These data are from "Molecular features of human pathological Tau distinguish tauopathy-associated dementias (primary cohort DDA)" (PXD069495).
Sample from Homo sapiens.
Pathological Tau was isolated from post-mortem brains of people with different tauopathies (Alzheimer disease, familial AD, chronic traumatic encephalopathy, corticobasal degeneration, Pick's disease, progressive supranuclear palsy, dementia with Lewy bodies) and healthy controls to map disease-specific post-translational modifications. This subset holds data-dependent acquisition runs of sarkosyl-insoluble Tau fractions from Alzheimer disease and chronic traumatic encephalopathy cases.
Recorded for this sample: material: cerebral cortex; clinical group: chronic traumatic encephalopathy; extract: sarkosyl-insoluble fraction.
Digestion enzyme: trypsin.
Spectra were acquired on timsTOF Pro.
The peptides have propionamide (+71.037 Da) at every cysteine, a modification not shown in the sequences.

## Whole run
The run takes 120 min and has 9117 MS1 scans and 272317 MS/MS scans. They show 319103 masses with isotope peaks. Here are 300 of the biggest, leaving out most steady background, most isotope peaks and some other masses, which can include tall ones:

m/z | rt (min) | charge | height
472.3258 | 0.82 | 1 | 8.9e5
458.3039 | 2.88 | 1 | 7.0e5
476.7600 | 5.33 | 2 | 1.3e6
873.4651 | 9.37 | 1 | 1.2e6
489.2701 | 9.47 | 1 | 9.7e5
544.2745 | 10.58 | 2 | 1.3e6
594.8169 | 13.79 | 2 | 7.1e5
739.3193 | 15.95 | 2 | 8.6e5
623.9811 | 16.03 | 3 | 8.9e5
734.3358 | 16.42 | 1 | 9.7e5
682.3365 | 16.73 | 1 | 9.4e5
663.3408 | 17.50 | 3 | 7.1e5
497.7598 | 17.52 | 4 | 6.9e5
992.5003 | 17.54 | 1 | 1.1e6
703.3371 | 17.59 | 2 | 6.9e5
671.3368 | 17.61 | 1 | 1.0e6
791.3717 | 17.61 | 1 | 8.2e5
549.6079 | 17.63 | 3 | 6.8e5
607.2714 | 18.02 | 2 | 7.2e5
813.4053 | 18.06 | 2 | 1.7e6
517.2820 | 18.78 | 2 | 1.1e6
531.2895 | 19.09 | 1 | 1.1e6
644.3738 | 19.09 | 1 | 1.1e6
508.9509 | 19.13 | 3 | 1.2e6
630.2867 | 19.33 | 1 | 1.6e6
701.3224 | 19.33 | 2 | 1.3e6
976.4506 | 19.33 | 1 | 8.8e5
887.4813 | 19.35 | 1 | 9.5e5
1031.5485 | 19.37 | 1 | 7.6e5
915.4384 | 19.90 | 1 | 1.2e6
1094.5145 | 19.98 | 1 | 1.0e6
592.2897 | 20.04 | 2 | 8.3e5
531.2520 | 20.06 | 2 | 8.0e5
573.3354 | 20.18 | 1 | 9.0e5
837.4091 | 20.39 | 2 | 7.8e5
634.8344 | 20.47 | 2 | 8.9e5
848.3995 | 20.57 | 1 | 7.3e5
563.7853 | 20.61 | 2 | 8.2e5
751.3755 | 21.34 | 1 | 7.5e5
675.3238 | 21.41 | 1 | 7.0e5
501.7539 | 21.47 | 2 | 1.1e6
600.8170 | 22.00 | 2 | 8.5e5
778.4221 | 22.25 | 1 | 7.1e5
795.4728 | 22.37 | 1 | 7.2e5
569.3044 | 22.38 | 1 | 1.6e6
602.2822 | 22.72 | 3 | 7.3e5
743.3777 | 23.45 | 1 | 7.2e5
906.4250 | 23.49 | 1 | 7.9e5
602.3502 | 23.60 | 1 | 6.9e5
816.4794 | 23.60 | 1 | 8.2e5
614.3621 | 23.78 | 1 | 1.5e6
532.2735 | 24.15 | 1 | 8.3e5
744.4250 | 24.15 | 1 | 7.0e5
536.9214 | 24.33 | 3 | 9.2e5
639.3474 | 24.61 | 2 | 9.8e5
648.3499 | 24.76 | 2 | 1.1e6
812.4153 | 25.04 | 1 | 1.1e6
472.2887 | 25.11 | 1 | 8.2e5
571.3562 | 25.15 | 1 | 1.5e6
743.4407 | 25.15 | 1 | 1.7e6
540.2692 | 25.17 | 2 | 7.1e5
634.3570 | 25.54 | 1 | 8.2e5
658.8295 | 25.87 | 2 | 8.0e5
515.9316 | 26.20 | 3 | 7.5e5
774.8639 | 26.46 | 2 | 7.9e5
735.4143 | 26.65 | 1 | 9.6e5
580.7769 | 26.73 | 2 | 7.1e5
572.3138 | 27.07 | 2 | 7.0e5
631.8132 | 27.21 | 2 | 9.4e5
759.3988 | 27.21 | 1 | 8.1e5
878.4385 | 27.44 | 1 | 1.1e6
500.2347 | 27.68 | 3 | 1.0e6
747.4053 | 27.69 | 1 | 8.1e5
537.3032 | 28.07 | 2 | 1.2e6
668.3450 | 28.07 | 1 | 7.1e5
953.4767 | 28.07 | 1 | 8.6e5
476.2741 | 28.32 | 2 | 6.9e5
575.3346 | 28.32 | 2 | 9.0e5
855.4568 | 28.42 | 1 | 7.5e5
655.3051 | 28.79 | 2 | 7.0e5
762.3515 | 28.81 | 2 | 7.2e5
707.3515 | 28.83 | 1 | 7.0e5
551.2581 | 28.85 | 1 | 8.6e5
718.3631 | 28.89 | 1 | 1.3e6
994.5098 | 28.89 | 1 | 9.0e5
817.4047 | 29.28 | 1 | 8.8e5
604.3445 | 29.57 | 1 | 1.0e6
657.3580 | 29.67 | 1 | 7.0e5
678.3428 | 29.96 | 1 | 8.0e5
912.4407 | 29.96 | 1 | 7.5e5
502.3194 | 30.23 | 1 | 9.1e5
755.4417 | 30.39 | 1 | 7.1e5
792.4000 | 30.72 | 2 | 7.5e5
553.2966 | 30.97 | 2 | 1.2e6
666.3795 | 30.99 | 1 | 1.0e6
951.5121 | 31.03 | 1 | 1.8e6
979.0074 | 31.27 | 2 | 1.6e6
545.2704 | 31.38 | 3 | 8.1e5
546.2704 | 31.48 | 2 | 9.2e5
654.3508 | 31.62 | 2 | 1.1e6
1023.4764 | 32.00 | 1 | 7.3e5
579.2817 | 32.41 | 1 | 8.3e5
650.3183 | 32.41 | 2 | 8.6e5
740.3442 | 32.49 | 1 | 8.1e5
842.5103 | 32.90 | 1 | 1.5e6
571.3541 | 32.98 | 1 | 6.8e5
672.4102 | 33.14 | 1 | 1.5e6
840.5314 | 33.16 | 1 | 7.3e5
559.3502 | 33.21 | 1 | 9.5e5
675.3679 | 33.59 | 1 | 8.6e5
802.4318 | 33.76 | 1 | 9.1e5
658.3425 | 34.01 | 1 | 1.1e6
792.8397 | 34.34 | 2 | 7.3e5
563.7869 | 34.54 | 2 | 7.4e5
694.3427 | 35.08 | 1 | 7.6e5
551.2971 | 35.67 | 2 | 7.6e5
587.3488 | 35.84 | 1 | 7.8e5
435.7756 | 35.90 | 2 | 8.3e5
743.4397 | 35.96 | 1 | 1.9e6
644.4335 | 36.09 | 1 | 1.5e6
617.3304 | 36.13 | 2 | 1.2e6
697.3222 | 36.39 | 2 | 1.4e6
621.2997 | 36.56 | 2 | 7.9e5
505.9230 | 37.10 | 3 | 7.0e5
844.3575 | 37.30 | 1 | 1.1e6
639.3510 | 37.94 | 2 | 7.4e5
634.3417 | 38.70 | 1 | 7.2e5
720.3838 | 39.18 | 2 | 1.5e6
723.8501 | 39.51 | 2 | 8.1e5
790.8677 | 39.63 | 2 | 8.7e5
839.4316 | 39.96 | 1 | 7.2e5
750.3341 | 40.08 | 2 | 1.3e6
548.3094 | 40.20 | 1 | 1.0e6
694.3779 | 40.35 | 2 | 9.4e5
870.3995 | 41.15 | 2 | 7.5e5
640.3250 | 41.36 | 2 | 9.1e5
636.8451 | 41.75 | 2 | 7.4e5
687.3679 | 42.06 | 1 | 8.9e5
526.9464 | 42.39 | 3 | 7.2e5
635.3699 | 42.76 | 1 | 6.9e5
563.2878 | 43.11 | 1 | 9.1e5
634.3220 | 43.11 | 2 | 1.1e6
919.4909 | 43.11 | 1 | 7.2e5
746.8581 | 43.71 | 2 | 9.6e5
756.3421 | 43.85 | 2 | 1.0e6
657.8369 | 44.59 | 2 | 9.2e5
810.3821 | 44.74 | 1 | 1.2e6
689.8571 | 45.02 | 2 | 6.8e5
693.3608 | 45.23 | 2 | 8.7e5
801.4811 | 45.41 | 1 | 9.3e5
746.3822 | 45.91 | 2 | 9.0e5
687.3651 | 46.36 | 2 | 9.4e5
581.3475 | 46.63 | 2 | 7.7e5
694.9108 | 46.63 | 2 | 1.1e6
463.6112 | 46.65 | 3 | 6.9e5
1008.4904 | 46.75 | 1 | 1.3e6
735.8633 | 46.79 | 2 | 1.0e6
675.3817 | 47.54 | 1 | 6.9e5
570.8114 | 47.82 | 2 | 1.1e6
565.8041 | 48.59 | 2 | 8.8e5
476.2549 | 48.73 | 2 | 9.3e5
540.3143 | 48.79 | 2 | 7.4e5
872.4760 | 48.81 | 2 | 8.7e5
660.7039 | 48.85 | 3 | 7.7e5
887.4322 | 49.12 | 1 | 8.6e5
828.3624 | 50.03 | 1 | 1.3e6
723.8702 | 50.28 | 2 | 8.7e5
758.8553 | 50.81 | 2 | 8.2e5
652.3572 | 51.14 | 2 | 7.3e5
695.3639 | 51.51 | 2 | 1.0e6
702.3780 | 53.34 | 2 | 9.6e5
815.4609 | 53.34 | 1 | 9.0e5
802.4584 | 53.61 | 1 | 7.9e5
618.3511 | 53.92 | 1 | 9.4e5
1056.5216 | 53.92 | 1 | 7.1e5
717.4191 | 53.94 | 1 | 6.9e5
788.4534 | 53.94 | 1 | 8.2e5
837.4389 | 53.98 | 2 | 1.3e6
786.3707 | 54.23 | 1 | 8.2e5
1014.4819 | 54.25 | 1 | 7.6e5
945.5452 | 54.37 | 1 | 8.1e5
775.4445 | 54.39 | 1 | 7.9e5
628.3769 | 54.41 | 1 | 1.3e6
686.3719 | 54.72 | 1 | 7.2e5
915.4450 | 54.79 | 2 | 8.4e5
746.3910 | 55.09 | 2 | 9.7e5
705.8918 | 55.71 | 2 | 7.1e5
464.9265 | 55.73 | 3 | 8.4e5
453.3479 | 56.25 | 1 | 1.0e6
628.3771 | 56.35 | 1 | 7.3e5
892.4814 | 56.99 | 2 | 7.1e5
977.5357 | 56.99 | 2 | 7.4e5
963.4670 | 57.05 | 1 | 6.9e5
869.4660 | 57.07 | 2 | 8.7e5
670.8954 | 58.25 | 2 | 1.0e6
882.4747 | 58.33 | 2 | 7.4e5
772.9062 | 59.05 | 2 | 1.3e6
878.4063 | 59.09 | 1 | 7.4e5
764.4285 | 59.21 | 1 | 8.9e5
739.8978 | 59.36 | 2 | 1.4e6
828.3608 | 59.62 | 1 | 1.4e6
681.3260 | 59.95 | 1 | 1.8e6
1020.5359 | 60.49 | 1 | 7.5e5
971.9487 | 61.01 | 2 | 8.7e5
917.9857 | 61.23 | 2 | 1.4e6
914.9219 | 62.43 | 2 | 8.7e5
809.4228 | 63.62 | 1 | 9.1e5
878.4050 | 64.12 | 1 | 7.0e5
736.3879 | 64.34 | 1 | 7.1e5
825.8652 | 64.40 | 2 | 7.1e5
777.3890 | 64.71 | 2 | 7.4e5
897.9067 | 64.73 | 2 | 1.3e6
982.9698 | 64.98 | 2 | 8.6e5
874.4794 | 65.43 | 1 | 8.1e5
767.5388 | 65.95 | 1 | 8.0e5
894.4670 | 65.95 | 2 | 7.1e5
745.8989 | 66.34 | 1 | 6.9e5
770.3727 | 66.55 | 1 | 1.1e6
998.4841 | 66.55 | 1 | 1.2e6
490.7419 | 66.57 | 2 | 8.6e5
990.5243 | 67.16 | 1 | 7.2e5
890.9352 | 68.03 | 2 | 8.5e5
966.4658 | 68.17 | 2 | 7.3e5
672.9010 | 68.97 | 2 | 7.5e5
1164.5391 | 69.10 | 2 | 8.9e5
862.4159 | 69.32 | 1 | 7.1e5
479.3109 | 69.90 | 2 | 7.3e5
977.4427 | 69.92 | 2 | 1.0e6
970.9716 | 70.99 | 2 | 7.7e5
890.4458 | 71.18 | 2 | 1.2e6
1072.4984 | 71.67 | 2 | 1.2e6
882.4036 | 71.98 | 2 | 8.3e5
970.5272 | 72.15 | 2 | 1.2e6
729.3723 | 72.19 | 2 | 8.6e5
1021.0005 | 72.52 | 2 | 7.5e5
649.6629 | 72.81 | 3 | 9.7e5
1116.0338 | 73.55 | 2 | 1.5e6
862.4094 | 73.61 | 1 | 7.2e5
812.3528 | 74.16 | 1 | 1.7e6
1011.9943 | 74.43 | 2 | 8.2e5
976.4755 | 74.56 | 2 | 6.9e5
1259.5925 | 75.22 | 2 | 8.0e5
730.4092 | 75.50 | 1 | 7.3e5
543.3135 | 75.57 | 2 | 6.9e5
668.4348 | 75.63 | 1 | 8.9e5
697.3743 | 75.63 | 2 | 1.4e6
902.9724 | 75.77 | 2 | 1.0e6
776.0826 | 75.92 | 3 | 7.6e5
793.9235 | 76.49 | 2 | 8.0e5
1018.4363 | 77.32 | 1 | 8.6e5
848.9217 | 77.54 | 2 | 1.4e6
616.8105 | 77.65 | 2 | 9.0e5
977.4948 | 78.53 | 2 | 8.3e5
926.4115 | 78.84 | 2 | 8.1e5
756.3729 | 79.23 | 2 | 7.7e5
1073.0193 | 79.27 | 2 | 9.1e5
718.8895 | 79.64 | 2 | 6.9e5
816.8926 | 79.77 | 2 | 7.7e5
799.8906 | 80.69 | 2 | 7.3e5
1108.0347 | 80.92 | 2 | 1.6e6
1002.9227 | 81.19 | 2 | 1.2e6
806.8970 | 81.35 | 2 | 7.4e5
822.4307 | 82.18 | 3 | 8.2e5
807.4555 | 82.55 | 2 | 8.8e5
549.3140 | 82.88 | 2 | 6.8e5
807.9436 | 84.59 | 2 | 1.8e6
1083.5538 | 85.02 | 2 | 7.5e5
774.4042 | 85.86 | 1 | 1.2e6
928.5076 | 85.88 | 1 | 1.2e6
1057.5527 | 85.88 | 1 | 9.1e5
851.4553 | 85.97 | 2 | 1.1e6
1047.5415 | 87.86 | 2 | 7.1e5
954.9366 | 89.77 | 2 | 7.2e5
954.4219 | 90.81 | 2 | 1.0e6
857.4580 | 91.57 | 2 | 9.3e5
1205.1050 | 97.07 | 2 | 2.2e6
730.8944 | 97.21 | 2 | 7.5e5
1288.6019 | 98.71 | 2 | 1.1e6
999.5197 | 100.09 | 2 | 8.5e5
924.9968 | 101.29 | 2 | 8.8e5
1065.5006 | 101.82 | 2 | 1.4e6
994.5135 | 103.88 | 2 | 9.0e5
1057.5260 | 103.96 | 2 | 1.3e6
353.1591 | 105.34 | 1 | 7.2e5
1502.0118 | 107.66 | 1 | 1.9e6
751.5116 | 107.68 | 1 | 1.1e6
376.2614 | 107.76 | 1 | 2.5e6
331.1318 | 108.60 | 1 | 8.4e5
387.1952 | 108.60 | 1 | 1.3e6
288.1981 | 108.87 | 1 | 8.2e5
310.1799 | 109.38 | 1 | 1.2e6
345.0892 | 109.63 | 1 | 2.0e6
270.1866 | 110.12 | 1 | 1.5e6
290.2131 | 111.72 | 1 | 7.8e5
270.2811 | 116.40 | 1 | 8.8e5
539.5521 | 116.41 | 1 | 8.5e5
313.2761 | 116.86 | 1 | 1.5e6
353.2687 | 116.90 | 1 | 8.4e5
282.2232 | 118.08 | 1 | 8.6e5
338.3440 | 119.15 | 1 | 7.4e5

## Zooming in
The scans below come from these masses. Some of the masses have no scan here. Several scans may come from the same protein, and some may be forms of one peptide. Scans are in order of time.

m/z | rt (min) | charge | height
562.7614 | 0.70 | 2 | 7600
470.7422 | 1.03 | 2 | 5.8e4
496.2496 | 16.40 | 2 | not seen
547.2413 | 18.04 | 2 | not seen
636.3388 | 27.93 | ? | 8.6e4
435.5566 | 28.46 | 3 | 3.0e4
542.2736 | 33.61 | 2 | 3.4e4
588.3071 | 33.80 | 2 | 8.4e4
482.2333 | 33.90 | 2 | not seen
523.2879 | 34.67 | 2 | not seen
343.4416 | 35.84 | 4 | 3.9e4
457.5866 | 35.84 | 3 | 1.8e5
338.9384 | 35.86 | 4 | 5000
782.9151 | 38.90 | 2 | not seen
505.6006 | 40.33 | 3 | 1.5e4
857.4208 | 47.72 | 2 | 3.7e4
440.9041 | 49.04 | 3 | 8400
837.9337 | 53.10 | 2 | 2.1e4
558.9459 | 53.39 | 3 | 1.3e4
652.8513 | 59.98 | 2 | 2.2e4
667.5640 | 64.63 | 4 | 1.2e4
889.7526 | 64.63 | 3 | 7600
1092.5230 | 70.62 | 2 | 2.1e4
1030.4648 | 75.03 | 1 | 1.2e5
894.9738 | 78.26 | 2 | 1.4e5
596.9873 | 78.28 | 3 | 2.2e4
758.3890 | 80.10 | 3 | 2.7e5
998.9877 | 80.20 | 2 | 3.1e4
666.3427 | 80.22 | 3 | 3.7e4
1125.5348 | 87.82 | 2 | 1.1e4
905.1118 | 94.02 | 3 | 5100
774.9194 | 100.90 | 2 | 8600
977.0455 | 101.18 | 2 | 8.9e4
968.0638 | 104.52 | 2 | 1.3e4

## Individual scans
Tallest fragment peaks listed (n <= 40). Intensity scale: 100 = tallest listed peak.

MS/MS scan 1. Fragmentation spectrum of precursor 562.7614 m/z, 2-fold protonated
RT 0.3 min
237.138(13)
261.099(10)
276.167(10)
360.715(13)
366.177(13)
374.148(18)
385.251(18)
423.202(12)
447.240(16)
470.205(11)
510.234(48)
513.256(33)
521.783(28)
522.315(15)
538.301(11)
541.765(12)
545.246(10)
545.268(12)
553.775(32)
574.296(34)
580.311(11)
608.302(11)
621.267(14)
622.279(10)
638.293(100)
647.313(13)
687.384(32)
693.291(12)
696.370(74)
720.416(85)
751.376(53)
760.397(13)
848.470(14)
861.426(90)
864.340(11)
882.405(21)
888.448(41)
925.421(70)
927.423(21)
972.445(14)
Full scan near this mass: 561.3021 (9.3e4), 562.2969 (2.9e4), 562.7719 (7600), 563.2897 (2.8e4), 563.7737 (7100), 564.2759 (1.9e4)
Sequences that fit: {"AQCIQSM[+15.9949]TR": "99%"}
Assigned peaks: {"276.167": "y2", "374.148": "b3", "423.202": "y3", "470.205": "b4-NH3", "510.234": "y4", "574.296": "y5-CH4SO", "621.267": "y5-NH3", "638.293": "y5", "751.376": "y6", "861.426": "y7-CH4SO", "925.421": "y7"}

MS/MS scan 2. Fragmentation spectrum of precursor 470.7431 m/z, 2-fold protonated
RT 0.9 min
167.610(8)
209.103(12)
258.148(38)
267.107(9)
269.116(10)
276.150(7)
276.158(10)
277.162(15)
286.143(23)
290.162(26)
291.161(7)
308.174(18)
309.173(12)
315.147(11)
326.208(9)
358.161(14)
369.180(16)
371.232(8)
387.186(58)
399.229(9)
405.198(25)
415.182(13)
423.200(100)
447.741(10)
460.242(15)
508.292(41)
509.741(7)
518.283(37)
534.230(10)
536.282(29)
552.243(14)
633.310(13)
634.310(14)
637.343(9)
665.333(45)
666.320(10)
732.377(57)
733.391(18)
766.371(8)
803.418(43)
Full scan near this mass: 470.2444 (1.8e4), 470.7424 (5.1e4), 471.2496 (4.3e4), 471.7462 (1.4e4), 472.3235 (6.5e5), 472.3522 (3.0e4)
Sequences that fit: {"HAVDIEEK": "99%"}
Assigned peaks: {"209.103": "b2", "258.148": "y2-H2O", "276.158": "y2", "290.162": "b3-H2O", "308.174": "b3", "358.161": "int(DIE)", "387.186": "y3-H2O", "405.198": "y3", "423.200": "b4", "508.292": "a5", "518.283": "y4", "536.282": "b5", "633.310": "y5", "665.333": "b6", "732.377": "y6", "803.418": "y7"}

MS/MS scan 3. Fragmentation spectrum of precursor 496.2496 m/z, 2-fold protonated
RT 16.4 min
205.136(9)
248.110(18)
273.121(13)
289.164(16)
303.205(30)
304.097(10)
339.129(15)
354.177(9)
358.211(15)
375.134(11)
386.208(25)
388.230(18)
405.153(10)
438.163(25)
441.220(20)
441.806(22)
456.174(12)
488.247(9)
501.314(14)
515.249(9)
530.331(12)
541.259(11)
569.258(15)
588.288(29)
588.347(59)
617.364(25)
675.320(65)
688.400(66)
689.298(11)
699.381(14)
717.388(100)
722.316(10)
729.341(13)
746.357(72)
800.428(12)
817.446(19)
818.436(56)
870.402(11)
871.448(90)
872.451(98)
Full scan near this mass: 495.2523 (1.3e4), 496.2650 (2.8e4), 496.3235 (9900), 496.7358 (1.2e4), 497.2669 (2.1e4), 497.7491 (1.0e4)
Sequences that fit: {"CEASNIVGK": "99%"}
Assigned peaks: {"303.205": "y3", "304.097": "b2", "375.134": "b3", "530.331": "y5", "617.364": "y6", "688.400": "y7", "689.298": "b6", "817.446": "y8"}

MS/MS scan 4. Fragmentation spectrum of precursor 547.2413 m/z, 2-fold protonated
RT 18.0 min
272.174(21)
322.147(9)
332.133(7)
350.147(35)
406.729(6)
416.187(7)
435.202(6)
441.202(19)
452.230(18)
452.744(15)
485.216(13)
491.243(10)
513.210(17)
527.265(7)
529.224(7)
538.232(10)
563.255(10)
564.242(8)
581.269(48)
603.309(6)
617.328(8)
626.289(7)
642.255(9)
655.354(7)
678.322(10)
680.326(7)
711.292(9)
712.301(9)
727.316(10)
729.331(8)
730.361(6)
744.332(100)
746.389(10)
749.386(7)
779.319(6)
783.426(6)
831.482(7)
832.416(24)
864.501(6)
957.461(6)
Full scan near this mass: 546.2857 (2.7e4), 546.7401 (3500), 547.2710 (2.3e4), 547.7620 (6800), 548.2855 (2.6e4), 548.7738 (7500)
Sequences that fit: {"[-18.0106]-ETHYENYR": "70%", "something else": "30%"}
Assigned peaks: {"322.147": "a3", "332.133": "b3-H2O", "350.147": "b3", "435.202": "y3-NH3", "441.202": "y6^2", "452.230": "y3", "485.216": "a4", "513.210": "b4", "538.232": "precursor-H2O^2", "563.255": "y4-H2O", "564.242": "y4-NH3", "581.269": "y4", "642.255": "b5", "727.316": "y5-NH3", "744.332": "y5"}

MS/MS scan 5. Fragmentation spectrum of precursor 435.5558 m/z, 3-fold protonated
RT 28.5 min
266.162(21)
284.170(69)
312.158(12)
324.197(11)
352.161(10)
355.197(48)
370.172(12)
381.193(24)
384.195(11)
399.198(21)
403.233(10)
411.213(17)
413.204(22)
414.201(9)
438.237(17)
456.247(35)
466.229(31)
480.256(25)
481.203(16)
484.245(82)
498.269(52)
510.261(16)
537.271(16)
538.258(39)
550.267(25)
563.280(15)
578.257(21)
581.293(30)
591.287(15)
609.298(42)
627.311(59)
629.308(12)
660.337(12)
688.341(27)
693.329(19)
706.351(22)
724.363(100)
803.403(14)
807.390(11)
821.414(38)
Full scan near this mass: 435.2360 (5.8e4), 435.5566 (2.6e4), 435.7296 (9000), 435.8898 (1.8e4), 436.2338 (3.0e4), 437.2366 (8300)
Sequences that fit: {"ADT[-18.0106]LTPPEVDHK": "35%", "ADTLT[-18.0106]PPEVDHK": "30%", "AD[-18.0106]TLTPPEVDHK": "20%"}
Localization is not certain.
Assigned peaks (first sequence): {"266.162": "y2-H2O", "284.170": "y2", "312.158": "int(DT[-18.0106]L)", "352.161": "int(VDH)", "381.193": "y3-H2O", "399.198": "y3", "411.213": "y7^2", "413.204": "int(DT[-18.0106]LT)", "456.247": "a5", "466.229": "b5-H2O", "480.256": "y4-H2O", "481.203": "int(EVDH)", "484.245": "b5", "498.269": "y4", "563.280": "b6-H2O", "578.257": "int(PEVDH)", "581.293": "b6", "609.298": "y5-H2O", "627.311": "y5", "660.337": "b7-H2O", "706.351": "y6-H2O", "724.363": "y6", "803.403": "y7-H2O", "807.390": "b8", "821.414": "y7"}

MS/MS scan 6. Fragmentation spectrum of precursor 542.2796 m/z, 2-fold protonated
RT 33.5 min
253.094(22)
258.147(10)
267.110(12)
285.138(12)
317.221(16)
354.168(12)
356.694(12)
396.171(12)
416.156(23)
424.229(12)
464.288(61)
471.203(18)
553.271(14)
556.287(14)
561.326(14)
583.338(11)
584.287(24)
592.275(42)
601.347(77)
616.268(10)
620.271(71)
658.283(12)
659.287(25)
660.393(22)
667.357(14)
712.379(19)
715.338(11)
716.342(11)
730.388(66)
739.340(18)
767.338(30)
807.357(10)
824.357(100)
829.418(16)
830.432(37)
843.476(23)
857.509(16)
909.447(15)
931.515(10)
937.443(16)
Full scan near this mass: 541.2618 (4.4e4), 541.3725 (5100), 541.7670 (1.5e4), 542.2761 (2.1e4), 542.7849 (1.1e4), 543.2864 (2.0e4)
Sequences that fit: {"[-18.0106]-EEIEHFGIK": "70%", "something else": "30%"}
Assigned peaks: {"267.110": "int(EH)", "285.138": "int(HF)", "317.221": "y3", "354.168": "b3", "356.694": "y6-H2O^2", "464.288": "y4", "471.203": "int(EHFG)", "592.275": "a5", "601.347": "y5", "620.271": "b5", "712.379": "y6-H2O", "730.388": "y6", "739.340": "a6", "767.338": "b6", "824.357": "b7", "843.476": "y7", "909.447": "a8", "937.443": "b8"}

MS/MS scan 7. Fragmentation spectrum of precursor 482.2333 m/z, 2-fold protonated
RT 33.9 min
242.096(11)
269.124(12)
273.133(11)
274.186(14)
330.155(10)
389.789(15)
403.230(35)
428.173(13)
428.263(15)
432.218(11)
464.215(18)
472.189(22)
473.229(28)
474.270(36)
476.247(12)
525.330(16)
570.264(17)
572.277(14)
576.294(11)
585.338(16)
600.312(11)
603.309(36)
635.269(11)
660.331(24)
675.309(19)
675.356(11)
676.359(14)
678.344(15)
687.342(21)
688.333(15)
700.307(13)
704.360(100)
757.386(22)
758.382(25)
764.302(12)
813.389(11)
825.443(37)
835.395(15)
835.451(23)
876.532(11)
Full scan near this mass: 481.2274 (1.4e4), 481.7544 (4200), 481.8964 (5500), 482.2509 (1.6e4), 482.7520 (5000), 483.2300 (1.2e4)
Sequences that fit: {"QMTEAEVR": "99%"}
Assigned peaks: {"242.096": "b2-H2O", "274.186": "y2", "403.230": "y3", "472.189": "b4-H2O", "473.229": "precursor-H2O^2", "474.270": "y4", "603.309": "y5", "687.342": "y6-NH3", "704.360": "y6", "835.395": "y7"}

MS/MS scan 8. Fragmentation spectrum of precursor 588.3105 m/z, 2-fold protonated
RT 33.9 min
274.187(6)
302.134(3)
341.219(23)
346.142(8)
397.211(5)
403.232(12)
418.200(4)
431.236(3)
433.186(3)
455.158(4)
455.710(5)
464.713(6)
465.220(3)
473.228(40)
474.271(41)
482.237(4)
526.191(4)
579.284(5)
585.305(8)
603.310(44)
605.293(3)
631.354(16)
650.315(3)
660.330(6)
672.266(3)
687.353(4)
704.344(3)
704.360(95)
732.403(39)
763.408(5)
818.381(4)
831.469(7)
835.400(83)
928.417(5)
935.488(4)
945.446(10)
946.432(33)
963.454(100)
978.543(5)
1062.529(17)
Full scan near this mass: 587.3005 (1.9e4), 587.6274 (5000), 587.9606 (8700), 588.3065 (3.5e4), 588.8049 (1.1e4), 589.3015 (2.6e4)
Relative to scan 7, this peptide measures about 212.15 Da heavier. Recurring here: scan 7's y2, y3, y4, y5, y6 and y7.
Sequences that fit: {"IVQMTEAEVR": "99%"}
Assigned peaks: {"274.187": "y2", "302.134": "int(TEA)", "341.219": "b3", "403.232": "y3", "418.200": "y7^2", "473.228": "y8-H2O^2", "474.271": "y4", "482.237": "y8^2", "585.305": "y5-H2O", "603.310": "y5", "704.360": "y6", "818.381": "y7-NH3", "835.400": "y7", "945.446": "y8-H2O", "946.432": "y8-NH3", "963.454": "y8", "1062.529": "y9"}

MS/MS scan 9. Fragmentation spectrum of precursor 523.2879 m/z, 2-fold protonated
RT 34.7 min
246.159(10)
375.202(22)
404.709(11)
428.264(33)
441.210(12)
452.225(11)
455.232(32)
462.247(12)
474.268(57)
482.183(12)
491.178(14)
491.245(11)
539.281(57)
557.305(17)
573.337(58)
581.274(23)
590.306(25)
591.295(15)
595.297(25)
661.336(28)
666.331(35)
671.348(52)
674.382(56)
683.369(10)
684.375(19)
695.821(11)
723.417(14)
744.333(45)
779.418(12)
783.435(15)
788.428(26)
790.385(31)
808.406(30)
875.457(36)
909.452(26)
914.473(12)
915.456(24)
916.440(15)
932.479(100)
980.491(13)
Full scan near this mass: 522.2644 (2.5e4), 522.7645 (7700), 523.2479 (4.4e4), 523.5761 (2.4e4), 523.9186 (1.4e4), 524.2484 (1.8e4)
Sequences that fit: {"IGSNTVVEAR": "99%"}
Assigned peaks: {"246.159": "y2", "375.202": "y3", "455.232": "b5-H2O", "474.268": "y4", "573.337": "y5", "674.382": "y6", "788.428": "y7", "875.457": "y8", "914.473": "y9-H2O", "915.456": "y9-NH3", "932.479": "y9"}

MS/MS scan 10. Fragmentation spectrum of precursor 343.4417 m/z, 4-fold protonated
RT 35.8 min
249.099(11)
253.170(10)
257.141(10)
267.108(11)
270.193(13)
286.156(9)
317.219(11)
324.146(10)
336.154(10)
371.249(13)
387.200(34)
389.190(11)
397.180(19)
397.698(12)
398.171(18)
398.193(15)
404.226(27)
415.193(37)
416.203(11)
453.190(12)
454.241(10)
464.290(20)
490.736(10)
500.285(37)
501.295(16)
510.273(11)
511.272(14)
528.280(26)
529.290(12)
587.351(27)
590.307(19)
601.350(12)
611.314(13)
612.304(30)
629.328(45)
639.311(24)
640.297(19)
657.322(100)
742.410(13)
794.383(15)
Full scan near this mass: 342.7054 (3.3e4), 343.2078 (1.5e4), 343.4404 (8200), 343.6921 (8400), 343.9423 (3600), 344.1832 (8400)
Sequences that fit: {"IREEIEHFGIK": "98%"}
Assigned peaks: {"253.170": "b2-NH3", "270.193": "b2", "317.219": "y3", "415.193": "int(REE)", "454.241": "b7^2", "464.290": "y4", "500.285": "a4", "510.273": "b4-H2O", "528.280": "b4", "601.350": "y5", "629.328": "y10^2"}

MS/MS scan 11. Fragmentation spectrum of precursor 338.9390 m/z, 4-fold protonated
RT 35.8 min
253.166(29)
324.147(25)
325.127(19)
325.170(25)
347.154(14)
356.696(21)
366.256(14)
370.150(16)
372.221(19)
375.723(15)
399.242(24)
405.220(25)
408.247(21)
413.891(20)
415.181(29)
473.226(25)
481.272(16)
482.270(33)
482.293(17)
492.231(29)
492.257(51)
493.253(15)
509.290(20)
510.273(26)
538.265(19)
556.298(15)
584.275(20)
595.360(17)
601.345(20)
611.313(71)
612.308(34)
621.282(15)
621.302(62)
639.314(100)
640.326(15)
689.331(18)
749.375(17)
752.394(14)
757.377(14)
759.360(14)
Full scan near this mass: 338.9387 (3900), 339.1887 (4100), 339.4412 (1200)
Sequences that fit: no confident match

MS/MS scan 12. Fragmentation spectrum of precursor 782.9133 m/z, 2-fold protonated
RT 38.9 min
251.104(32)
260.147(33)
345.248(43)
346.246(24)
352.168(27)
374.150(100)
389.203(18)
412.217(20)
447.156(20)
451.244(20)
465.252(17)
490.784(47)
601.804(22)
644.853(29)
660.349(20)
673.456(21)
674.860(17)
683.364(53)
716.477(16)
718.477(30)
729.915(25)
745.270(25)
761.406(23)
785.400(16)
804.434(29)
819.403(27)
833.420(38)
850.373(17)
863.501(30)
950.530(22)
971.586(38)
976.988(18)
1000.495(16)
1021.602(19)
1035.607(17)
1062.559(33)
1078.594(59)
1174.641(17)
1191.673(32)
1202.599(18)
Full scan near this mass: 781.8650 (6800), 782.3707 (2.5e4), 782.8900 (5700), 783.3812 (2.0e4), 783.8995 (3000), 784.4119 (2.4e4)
Against scan 1, this peptide measures about 440.30 Da heavier. Recurring here: scan 1's b3. Moved by the same mass: scan 1's y2 to 716.477 (y6 here), y3 to 863.501 (y7 here), y4 to 950.530 (y8 here), y5 to 1078.594 (y9 here), y6 to 1191.673 (y10 here).
Sequences that fit: {"AQCIQSM[+15.9949]TR[+0.9840]LVVK": "90%"}
Assigned peaks: {"345.248": "y3", "374.150": "b3", "674.860": "y11-NH3^2", "683.364": "y11^2", "716.477": "y6", "863.501": "y7", "950.530": "y8", "1078.594": "y9", "1174.641": "y10-NH3", "1191.673": "y10"}

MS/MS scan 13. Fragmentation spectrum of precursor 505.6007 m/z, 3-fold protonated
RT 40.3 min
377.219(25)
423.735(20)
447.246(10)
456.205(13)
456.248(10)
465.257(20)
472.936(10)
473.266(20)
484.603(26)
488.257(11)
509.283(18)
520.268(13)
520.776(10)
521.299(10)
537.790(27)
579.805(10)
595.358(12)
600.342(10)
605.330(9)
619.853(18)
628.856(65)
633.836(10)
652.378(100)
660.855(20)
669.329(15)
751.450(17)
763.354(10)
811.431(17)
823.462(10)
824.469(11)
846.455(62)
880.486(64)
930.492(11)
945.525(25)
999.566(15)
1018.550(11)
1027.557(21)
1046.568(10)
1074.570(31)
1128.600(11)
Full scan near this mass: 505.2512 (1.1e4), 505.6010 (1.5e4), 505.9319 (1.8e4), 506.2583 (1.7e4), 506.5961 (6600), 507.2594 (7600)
Sequences that fit: {"GHGLRPLDVEFM[+15.9949]K": "65%", "something else": "35%"}
Assigned peaks: {"377.219": "y3-CH4SO", "423.735": "b8^2", "473.266": "b9^2", "521.299": "b5", "537.790": "b10^2", "600.342": "b6-H2O", "605.330": "y5-CH4SO", "628.856": "y11-CH4SO^2", "660.855": "y11^2", "669.329": "y5", "846.455": "b8", "930.492": "y8-CH4SO", "945.525": "b9", "1046.568": "a10", "1074.570": "b10"}

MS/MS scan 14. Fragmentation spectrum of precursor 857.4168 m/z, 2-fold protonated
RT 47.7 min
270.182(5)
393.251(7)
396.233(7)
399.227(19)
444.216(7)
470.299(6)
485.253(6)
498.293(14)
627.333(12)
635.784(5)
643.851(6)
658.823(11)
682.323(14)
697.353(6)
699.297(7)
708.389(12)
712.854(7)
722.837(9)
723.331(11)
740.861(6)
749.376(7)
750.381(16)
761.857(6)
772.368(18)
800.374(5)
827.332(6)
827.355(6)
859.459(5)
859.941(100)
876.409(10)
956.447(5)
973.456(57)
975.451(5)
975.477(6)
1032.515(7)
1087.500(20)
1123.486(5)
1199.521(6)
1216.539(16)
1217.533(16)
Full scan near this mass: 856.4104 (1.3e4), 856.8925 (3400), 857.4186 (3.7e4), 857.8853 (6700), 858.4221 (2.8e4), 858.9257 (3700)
Sequences that fit: {"GIVEVENPGHCDFVK": "99%"}
Assigned peaks: {"270.182": "b3", "393.251": "y3", "399.227": "b4", "470.299": "a5", "498.293": "b5", "627.333": "b6", "682.323": "y5", "722.837": "y12^2", "772.368": "y13^2", "876.409": "y7", "973.456": "y8", "1032.515": "b10", "1087.500": "y9", "1199.521": "y10-NH3", "1216.539": "y10", "1217.533": "y10+i"}

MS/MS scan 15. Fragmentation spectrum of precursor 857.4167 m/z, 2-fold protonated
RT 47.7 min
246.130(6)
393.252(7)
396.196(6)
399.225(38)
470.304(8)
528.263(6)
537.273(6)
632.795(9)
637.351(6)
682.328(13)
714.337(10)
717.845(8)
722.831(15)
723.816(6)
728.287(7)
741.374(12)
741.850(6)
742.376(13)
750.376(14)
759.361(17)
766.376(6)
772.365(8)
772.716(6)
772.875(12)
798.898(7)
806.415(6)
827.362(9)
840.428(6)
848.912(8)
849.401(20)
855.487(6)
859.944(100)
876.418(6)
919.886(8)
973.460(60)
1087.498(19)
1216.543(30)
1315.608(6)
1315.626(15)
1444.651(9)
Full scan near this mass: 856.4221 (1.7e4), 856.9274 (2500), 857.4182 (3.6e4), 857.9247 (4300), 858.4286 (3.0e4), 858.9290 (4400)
The same precursor as scan 14 and at about the same time. Shared peaks include scan 14's y3, y5, y7, y8, y9, y10, y12^2 and y13^2.
Sequences that fit: {"GIVEVENPGHCDFVK": "99%"}
Assigned peaks: {"393.252": "y3", "399.225": "b4", "682.328": "y5", "722.831": "y12^2", "728.287": "int(PGHCDF)", "741.374": "b7", "772.365": "y13^2", "848.912": "precursor-NH3^2", "876.418": "y7", "973.460": "y8", "1087.498": "y9", "1216.543": "y10", "1315.608": "y11", "1444.651": "y12"}

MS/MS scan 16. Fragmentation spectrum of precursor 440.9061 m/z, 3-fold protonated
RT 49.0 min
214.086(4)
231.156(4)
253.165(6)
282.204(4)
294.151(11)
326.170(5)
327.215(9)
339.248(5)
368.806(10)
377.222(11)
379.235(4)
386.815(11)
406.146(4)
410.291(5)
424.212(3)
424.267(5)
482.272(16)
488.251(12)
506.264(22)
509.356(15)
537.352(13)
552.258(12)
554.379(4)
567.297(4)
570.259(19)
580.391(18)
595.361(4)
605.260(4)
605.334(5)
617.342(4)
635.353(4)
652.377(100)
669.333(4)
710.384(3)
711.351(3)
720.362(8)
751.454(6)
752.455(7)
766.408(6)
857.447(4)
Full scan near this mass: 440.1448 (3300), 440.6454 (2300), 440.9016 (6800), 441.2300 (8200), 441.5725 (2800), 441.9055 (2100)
Sequences that fit: {"GLRPLDVEFM[+15.9949]K": "99%"}
Assigned peaks: {"294.151": "y2", "326.170": "int(PLD)", "327.215": "b3", "377.222": "y3-CH4SO", "424.267": "b4", "482.272": "int(RPLD)", "506.264": "y4-CH4SO", "509.356": "a5", "537.352": "b5", "552.258": "y4-H2O", "567.297": "y9-NH3^2", "570.259": "y4", "605.334": "y5-CH4SO", "635.353": "b6-NH3", "652.377": "b6", "669.333": "y5", "720.362": "y6-CH4SO", "751.454": "b7"}

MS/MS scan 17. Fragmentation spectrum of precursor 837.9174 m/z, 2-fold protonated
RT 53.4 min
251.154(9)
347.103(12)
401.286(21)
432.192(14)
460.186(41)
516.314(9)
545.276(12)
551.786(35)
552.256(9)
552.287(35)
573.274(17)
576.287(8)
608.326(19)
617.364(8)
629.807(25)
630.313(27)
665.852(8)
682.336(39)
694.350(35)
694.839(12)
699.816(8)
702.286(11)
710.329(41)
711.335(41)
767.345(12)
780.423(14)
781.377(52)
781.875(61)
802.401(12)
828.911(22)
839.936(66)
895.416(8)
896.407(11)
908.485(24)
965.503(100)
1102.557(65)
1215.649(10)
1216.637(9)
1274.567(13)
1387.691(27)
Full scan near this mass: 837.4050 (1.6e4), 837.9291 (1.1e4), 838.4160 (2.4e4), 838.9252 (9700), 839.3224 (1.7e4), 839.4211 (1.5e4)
Sequences that fit: {"ICGDIHGQYTDLLR": "99%"}
Assigned peaks: {"347.103": "int(CGD)", "401.286": "y3", "432.192": "a4", "460.186": "b4", "516.314": "y4", "545.276": "a5", "551.786": "y9^2", "552.287": "y9^2+i", "573.274": "b5", "608.326": "y10^2", "617.364": "y5", "682.336": "a6", "694.350": "y12^2", "710.329": "b6", "767.345": "b7", "780.423": "y6", "781.377": "y13^2", "781.875": "y13^2+i", "828.911": "precursor-H2O^2", "895.416": "b8", "908.485": "y7", "965.503": "y8", "1102.557": "y9", "1215.649": "y10", "1387.691": "y12"}

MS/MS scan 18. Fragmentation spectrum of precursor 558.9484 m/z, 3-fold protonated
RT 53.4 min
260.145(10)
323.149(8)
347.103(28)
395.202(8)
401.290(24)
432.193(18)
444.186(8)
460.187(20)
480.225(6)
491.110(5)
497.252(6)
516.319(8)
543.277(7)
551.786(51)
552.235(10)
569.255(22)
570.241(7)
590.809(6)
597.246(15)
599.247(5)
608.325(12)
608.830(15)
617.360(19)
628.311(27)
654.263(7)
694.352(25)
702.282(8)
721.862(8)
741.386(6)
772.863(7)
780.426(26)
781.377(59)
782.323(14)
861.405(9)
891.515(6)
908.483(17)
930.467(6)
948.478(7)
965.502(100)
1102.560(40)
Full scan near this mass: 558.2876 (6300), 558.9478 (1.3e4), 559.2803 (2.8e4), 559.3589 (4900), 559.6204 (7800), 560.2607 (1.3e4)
The same neutral mass as scan 17, at another charge and at about the same time. Recurring here: scan 17's y6, y7, y8, y9, y9^2, y10^2, y12^2 and y13^2.
Sequences that fit: {"ICGDIHGQYTDLLR": "99%"}
Assigned peaks: {"260.145": "a2", "323.149": "int(HGQ)", "347.103": "int(CGD)", "401.290": "y3", "432.193": "a4", "460.187": "b4", "516.319": "y4", "543.277": "y9-NH3^2", "551.786": "y9^2", "608.325": "y10^2", "608.830": "y10^2+i", "617.360": "y5", "694.352": "y12^2", "772.863": "y13-NH3^2", "780.426": "y6", "781.377": "y13^2", "908.483": "y7", "948.478": "y8-NH3", "965.502": "y8", "1102.560": "y9"}

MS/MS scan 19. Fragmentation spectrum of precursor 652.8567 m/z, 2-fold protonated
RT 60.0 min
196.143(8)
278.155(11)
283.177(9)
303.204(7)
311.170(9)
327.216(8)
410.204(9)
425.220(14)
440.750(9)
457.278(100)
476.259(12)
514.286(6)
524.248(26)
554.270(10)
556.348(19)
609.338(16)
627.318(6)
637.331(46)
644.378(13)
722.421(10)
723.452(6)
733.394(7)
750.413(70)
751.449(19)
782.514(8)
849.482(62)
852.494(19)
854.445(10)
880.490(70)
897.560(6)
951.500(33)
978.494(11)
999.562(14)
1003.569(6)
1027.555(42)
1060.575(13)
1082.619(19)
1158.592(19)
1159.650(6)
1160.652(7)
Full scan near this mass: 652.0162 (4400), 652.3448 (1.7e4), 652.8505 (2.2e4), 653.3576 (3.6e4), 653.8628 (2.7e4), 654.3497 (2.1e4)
Relative to scan 16, this peptide measures about 16.00 Da lighter. Shared peaks include that scan's b3 and b7. Moved by the same mass: that scan's y2 to 278.155, y4 to 554.270.
Sequences that fit: {"GLRPLDVEFMK": "99%"}
Assigned peaks: {"278.155": "y2", "327.216": "b3", "425.220": "y3", "440.750": "b8^2", "514.286": "b9^2", "554.270": "y4", "723.452": "a7", "751.449": "b7", "852.494": "a8", "880.490": "b8", "978.494": "y8", "999.562": "a9", "1027.555": "b9", "1158.592": "b10"}

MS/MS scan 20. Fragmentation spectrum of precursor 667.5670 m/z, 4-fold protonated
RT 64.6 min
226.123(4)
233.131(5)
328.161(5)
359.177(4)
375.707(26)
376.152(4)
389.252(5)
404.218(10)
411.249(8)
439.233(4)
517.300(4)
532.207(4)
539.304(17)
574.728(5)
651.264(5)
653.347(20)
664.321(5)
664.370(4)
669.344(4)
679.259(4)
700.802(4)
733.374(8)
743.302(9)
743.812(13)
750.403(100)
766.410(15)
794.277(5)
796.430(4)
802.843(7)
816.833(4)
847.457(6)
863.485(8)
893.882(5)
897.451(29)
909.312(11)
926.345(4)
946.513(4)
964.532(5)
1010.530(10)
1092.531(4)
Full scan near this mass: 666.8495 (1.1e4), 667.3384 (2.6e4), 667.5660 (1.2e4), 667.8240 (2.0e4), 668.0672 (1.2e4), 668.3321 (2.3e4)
Sequences that fit: {"PYDSSEDDKEYVGFATLPNQVHR": "99%"}
Assigned peaks: {"233.131": "a2", "375.707": "y6^2", "376.152": "b3", "411.249": "y3", "439.233": "int(PNQV)", "532.207": "b5-H2O", "539.304": "y4", "574.728": "b10-H2O^2", "651.264": "a6", "653.347": "y5", "679.259": "b6", "733.374": "y6-NH3", "743.302": "b13^2", "750.403": "y6", "794.277": "b7", "816.833": "b14^2", "863.485": "y7", "893.882": "b16-H2O^2", "909.312": "b8", "946.513": "y8-H2O", "964.532": "y8"}

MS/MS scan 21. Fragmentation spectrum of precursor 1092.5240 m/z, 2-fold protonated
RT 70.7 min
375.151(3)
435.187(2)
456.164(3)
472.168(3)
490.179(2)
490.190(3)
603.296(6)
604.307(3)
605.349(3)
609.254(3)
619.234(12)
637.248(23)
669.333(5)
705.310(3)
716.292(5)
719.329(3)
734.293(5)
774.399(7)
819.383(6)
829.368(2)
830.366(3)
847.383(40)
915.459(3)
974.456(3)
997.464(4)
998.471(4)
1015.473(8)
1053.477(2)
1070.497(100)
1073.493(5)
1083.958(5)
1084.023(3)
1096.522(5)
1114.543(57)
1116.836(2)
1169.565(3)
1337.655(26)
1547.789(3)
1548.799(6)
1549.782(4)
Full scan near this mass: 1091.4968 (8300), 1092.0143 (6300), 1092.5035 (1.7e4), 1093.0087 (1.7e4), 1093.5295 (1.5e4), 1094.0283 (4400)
Sequences that fit: {"ESGTDFPIPAVPPGTDPETEK": "90%"}
Assigned peaks: {"375.151": "b4", "472.168": "b5-H2O", "490.179": "b5", "603.296": "y5", "609.254": "a6", "619.234": "b6-H2O", "637.248": "b6", "669.333": "y13^2", "716.292": "b7-H2O", "734.293": "b7", "774.399": "y15^2", "819.383": "y7", "829.368": "b8-H2O", "847.383": "b8", "997.464": "b10-H2O", "998.471": "b10-H2O+i", "1015.473": "b10", "1053.477": "y10-NH3", "1070.497": "y10", "1096.522": "b11-H2O", "1114.543": "b11", "1169.565": "y11", "1337.655": "y13", "1547.789": "y15", "1548.799": "y15+i"}

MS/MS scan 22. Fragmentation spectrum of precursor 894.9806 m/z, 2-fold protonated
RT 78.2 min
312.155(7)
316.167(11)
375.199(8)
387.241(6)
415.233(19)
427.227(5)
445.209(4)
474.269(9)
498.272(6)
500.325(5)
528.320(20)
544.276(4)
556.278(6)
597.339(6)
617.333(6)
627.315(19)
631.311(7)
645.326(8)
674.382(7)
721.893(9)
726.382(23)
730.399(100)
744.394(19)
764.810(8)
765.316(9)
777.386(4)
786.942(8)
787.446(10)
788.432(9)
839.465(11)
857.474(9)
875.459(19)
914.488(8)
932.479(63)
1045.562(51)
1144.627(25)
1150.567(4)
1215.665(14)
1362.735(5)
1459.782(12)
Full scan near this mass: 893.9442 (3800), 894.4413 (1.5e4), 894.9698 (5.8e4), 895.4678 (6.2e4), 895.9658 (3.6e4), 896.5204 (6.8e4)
Against scan 9, the neutral mass is about 743.39 Da heavier. The peaks in common include scan 9's y3, y4, y6, y7, y8 and y9.
Sequences that fit: {"ESIPFAVIGSNTVVEAR": "99%"}
Assigned peaks: {"312.155": "b3-H2O", "316.167": "int(PFA)", "375.199": "y3", "415.233": "int(PFAV)", "474.269": "y4", "528.320": "int(PFAVI)", "556.278": "b5-H2O", "617.333": "a6", "627.315": "b6-H2O", "645.326": "b6", "674.382": "y6", "721.893": "y14-NH3^2", "726.382": "b7-H2O", "730.399": "y14^2", "744.394": "b7", "786.942": "y15^2", "787.446": "y15^2+i", "788.432": "y7", "839.465": "b8-H2O", "857.474": "b8", "875.459": "y8", "914.488": "b9", "932.479": "y9", "1045.562": "y10", "1144.627": "y11", "1215.665": "y12", "1362.735": "y13", "1459.782": "y14"}

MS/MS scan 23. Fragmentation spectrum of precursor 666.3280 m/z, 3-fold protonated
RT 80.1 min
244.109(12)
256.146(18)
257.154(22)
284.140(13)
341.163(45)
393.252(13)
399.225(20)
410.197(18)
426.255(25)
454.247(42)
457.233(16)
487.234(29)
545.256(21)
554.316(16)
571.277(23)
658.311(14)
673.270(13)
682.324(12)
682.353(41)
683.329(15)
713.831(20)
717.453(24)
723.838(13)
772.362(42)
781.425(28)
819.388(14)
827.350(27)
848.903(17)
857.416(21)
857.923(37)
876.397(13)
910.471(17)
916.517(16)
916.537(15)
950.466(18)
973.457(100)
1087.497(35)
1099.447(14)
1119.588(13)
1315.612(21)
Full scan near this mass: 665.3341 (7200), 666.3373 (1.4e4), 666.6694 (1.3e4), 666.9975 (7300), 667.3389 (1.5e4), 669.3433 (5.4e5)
Relative to scan 14, this peptide measures about 283.14 Da heavier. Shared peaks include scan 14's y3, y5, y7, y8, y9 and y13^2. Shifted by that mass: that scan's b4 to 682.353 (b6 here), b5 to 781.425 (b7 here), b6 to 910.471 (b8 here).
Sequences that fit: {"PWGIVEVENPGHCDFVK": "99%"}
Assigned peaks: {"244.109": "int(WG)", "256.146": "a2", "284.140": "b2", "341.163": "b3", "393.252": "y3", "399.225": "int(GIVE)", "410.197": "y6^2", "454.247": "b4", "457.233": "int(VEVE)", "487.234": "y8^2", "658.311": "y11^2", "682.324": "y5", "682.353": "b6", "713.831": "y12-H2O^2", "772.362": "y13^2", "781.425": "b7", "819.388": "y6", "848.903": "y15-NH3^2", "857.416": "y15^2", "857.923": "y15^2+i", "876.397": "y7", "910.471": "b8", "950.466": "y16^2", "973.457": "y8", "1087.497": "y9", "1315.612": "y11"}

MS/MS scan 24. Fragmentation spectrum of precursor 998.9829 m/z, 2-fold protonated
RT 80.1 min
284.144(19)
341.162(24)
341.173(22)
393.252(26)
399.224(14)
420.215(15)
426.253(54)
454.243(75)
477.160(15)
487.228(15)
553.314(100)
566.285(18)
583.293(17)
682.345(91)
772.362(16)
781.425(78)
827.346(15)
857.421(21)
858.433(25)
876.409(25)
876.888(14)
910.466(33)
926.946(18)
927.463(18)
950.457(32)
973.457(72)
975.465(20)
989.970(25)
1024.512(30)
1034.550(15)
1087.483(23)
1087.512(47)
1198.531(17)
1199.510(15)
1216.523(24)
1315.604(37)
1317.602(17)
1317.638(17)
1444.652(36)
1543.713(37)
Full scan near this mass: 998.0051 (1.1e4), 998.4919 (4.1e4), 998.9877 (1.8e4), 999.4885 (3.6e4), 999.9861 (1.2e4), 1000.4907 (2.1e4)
Same neutral mass as scan 23, at another charge and at about the same time. Recurring here: that scan's y7, y8, y8^2, y9, y11, y13^2, y15^2 and y16^2.
Sequences that fit: {"PWGIVEVENPGHCDFVK": "99%"}
Assigned peaks: {"284.144": "b2", "341.162": "b3", "393.252": "y3", "399.224": "int(GIVE)", "426.253": "a4", "454.243": "b4", "487.228": "y8^2", "553.314": "b5", "682.345": "b6", "772.362": "y13^2", "781.425": "b7", "857.421": "y15^2", "876.409": "y7", "910.466": "b8", "950.457": "y16^2", "973.457": "y8", "989.970": "precursor-H2O^2", "1024.512": "b9", "1087.512": "y9", "1198.531": "y10-H2O", "1199.510": "y10-NH3", "1216.523": "y10", "1315.604": "y11", "1444.652": "y12", "1543.713": "y13"}

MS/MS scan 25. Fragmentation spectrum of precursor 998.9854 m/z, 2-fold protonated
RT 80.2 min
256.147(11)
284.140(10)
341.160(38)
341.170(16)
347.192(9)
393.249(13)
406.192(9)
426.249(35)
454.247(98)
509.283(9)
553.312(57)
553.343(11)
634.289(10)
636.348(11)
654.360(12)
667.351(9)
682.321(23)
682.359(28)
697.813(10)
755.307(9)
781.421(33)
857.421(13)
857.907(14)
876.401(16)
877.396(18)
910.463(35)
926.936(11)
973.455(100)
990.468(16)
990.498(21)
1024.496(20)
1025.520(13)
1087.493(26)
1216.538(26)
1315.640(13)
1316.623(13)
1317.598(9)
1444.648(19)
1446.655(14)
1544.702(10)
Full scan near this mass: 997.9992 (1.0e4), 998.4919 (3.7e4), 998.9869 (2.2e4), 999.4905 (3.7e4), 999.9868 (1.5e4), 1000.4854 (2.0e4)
Same precursor as scan 24 and at about the same time. Recurring here: scan 24's b8, y3, y7, y8, y9, y10, y12 and y15^2.
Sequences that fit: {"PWGIVEVENPGHCDFVK": "99%"}
Assigned peaks: {"256.147": "a2", "284.140": "b2", "341.160": "b3", "393.249": "y3", "426.249": "a4", "454.247": "b4", "553.312": "b5", "654.360": "a6", "682.321": "y5", "682.359": "b6", "781.421": "b7", "857.421": "y15^2", "876.401": "y7", "910.463": "b8", "973.455": "y8", "990.468": "precursor-NH3^2", "1087.493": "y9", "1216.538": "y10", "1315.640": "b12", "1444.648": "y12"}

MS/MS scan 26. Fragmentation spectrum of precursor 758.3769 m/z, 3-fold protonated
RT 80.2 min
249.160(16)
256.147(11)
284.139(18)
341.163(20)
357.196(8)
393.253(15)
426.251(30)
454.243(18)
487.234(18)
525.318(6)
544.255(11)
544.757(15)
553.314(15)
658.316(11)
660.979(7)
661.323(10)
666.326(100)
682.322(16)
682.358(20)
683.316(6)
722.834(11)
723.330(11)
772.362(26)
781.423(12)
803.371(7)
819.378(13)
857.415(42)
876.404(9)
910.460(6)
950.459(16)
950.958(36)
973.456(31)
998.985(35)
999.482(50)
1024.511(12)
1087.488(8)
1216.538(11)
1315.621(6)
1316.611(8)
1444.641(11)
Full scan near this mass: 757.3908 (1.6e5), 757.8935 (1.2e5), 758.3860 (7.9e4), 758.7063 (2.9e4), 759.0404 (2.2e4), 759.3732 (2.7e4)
Compared with scan 23, the neutral mass is about 276.15 Da heavier. Shared peaks include that scan's y8, y8^2, y9, y11, y11^2, y13^2, y15^2 and y16^2.
Sequences that fit: {"LYPWGIVEVENPGHCDFVK": "99%"}
Assigned peaks: {"249.160": "a2", "256.147": "int(PW-CO)", "284.139": "int(PW)", "341.163": "int(PWG)", "357.196": "int(WGI)", "393.253": "y3", "454.243": "int(PWGI)", "487.234": "y8^2", "544.255": "y9^2", "553.314": "int(PWGIV)", "658.316": "y11^2", "666.326": "y17^3", "682.322": "y5", "682.358": "int(PWGIVE)", "722.834": "y12^2", "723.330": "y12^2+i", "772.362": "y13^2", "819.378": "y6", "857.415": "y15^2", "876.404": "y7", "950.459": "y16^2", "950.958": "y16^2+i", "973.456": "y8", "998.985": "y17^2", "999.482": "y17^2+i", "1087.488": "y9", "1216.538": "y10", "1315.621": "y11", "1444.641": "y12"}

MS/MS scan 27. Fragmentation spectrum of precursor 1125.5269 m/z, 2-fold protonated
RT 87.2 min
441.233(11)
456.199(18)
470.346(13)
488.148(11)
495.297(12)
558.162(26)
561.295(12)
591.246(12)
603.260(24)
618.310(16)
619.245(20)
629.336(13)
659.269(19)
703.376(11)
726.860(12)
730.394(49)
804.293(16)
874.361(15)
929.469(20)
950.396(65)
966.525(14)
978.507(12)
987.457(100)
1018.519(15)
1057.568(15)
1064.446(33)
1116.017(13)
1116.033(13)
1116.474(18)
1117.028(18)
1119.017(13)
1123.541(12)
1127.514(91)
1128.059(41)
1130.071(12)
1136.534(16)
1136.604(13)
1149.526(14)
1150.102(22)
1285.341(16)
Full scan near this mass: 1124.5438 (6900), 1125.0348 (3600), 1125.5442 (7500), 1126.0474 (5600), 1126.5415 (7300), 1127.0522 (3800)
Sequences that fit: no confident match

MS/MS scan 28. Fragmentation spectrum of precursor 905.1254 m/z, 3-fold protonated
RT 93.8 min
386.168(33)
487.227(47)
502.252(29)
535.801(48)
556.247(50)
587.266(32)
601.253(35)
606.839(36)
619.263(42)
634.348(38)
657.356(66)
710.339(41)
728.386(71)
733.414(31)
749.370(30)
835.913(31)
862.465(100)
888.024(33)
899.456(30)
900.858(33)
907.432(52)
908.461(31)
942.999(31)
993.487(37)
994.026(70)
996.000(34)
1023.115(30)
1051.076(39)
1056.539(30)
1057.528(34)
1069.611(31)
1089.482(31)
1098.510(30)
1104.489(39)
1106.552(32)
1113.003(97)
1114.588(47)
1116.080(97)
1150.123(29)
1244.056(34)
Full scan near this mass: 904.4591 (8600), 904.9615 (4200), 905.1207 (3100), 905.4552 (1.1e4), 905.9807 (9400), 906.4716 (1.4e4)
Sequences that fit: {"EGDALELTCEAIGKPQPVMVTWVR": "60%", "something else": "40%"}
Assigned peaks: {"606.839": "y10^2", "710.339": "b7-H2O", "899.456": "precursor-NH3^3", "942.999": "y16^2", "1114.588": "y19^2"}

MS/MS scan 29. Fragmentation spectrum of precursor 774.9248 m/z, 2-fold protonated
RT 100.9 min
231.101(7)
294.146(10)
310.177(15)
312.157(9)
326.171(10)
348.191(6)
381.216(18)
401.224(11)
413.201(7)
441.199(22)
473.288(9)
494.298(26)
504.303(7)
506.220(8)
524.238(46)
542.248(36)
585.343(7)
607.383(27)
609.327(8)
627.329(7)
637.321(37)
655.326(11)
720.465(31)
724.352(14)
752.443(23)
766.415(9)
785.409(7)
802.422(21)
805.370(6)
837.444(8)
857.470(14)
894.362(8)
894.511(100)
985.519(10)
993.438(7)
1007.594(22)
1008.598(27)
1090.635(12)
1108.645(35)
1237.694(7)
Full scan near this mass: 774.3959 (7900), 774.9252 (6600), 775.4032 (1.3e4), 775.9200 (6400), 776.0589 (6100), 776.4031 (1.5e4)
Sequences that fit: {"[-17.0265]-QSLETICLLLAYK": "99%"}
Assigned peaks: {"294.146": "b3-H2O", "310.177": "y2", "312.157": "b3", "348.191": "int(LAY)", "381.216": "y3", "401.224": "int(ICL)", "413.201": "a4", "441.199": "b4", "494.298": "y4", "504.303": "y8^2", "524.238": "b5-H2O", "542.248": "b5", "607.383": "y5", "637.321": "b6-H2O", "655.326": "b6", "720.465": "y6", "766.415": "precursor-NH3^2", "894.511": "y7", "1007.594": "y8", "1008.598": "y8+i", "1090.635": "y9-H2O", "1108.645": "y9", "1237.694": "y10"}

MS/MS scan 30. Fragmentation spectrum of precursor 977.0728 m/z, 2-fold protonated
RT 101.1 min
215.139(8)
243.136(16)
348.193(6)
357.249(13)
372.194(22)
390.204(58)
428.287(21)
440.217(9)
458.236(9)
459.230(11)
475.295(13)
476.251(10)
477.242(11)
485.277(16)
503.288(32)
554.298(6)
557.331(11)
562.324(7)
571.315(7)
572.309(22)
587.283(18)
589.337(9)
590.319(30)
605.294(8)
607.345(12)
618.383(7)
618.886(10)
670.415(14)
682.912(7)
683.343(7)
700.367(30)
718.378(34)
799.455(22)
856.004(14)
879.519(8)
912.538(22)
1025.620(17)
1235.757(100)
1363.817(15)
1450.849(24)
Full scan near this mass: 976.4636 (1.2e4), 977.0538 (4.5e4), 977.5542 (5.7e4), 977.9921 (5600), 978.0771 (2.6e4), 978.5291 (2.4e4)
Sequences that fit: {"EIFLSQPILLELEAPLK": "99%"}
Assigned peaks: {"215.139": "a2", "243.136": "b2", "348.193": "int(FLS)", "357.249": "y3", "372.194": "b3-H2O", "390.204": "b3", "428.287": "y4", "475.295": "a4", "476.251": "int(FLSQ)", "485.277": "b4-H2O", "503.288": "b4", "557.331": "y5", "562.324": "a5", "572.309": "b5-H2O", "590.319": "b5", "618.383": "y11^2", "670.415": "y6", "700.367": "b6-H2O", "718.378": "b6", "799.455": "y7", "856.004": "y15^2", "912.538": "y8", "1025.620": "y9", "1235.757": "y11", "1363.817": "y12", "1450.849": "y13"}

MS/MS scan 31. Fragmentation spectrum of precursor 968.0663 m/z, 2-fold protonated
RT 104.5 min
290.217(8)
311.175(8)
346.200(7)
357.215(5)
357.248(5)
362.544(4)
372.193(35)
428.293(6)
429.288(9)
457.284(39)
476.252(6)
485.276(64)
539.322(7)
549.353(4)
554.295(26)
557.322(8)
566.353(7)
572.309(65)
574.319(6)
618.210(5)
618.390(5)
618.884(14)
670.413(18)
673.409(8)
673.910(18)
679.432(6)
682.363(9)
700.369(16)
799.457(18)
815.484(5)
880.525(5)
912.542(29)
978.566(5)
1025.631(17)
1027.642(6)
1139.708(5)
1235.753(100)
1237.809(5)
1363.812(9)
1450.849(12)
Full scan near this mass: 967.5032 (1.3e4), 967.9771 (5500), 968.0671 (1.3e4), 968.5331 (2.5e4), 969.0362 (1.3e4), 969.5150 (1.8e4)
Compared with scan 30, the neutral mass is about 18.01 Da lighter. Recurring here: scan 30's y6, y7, y8, y9, y11, y11^2, y12 and y13. Shifted by that mass: scan 30's b3 to 372.193, b4 to 485.276, b5 to 572.309, b6 to 700.369.
Sequences that fit: {"[-18.0106]-EIFLSQPILLELEAPLK": "75%", "something else": "25%"}
Assigned peaks: {"357.248": "y3", "372.193": "b3", "428.293": "y4", "457.284": "a4", "476.252": "int(FLSQ)", "485.276": "b4", "539.322": "y5-H2O", "554.295": "b5-H2O", "557.322": "y5", "566.353": "int(PILLE)", "572.309": "b5", "618.390": "y11^2", "670.413": "y6", "673.409": "y12-H2O^2", "673.910": "y12-NH3^2", "682.363": "b6-H2O", "700.369": "b6", "799.457": "y7", "912.542": "y8", "1025.631": "y9", "1235.753": "y11", "1363.812": "y12", "1450.849": "y13"}

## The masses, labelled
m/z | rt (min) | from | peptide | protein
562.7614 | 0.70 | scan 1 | AQCIQSM[+15.9949]TR | SEPTIN4
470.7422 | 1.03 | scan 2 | HAVDIEEK | SEPTIN4
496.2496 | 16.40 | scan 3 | CEASNIVGK | CADM1
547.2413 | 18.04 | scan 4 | [-18.0106]-ETHYENYR (uncertain) | SEPTIN4, if the peptide is right
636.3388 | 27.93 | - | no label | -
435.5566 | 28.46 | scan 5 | ADT[-18.0106]LTPPEVDHK (site uncertain) | SEPTIN4
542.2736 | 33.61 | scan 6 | [-18.0106]-EEIEHFGIK (uncertain) | SEPTIN4, if the peptide is right
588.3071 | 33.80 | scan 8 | IVQMTEAEVR | PPP1CB
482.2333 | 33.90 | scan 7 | QMTEAEVR | PPP1CB
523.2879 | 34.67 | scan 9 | IGSNTVVEAR | SEPTIN4
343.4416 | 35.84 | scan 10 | IREEIEHFGIK | SEPTIN4
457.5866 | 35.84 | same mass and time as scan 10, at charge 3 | IREEIEHFGIK | SEPTIN4
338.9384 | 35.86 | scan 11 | no label | -
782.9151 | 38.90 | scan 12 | AQCIQSM[+15.9949]TR[+0.9840]LVVK | SEPTIN4
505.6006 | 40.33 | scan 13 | GHGLRPLDVEFM[+15.9949]K (uncertain) | SEPTIN4, if the peptide is right
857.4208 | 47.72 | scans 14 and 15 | GIVEVENPGHCDFVK | SEPTIN4
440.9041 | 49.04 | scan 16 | GLRPLDVEFM[+15.9949]K | SEPTIN4
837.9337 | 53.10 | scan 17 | ICGDIHGQYTDLLR | PPP1CB
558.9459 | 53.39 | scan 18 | ICGDIHGQYTDLLR | PPP1CB
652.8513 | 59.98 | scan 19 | GLRPLDVEFMK | SEPTIN4
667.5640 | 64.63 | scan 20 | PYDSSEDDKEYVGFATLPNQVHR | SEPTIN4
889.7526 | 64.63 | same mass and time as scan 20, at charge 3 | PYDSSEDDKEYVGFATLPNQVHR | SEPTIN4
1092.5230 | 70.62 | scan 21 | ESGTDFPIPAVPPGTDPETEK | SEPTIN4
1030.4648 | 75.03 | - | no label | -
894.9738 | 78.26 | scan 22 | ESIPFAVIGSNTVVEAR | SEPTIN4
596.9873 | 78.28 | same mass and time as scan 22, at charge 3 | ESIPFAVIGSNTVVEAR | SEPTIN4
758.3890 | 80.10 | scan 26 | LYPWGIVEVENPGHCDFVK | SEPTIN4
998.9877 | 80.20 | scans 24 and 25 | PWGIVEVENPGHCDFVK | SEPTIN4
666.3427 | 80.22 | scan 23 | PWGIVEVENPGHCDFVK | SEPTIN4
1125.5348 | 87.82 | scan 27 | no label | -
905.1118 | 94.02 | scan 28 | EGDALELTCEAIGKPQPVMVTWVR (uncertain) | CADM1, if the peptide is right
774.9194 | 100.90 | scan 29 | [-17.0265]-QSLETICLLLAYK | PPP1CB (or a close relative)
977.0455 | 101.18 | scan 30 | EIFLSQPILLELEAPLK | PPP1CB (or a close relative)
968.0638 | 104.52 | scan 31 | [-18.0106]-EIFLSQPILLELEAPLK (uncertain) | PPP1CB (or a close relative), if the peptide is right

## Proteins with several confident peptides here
- Scans 1, 2, 5, 9, 10, 12, 14, 15, 16, 19, 20, 21, 22, 23, 24, 25 and 26: 13 peptides of Septin-4 (SEPTIN4, O43236). These scans cover residues 114-136, 191-198, 266-276, 291-302, 306-316, 340-356, 364-382, 409-421 and 431-451 of its 478 residues. Scans 4, 6 and 13 may belong here too.
- Scans 7, 8, 17, 18, 29 and 30: 5 peptides of Serine/threonine-protein phosphatase PP1-beta catalytic subunit (PPP1CB, P62140). These scans cover residues 26-35, 43-73 and 98-110 of its 327 residues. 2 of the peptides could also come from a close relative. Scan 31 may belong here too.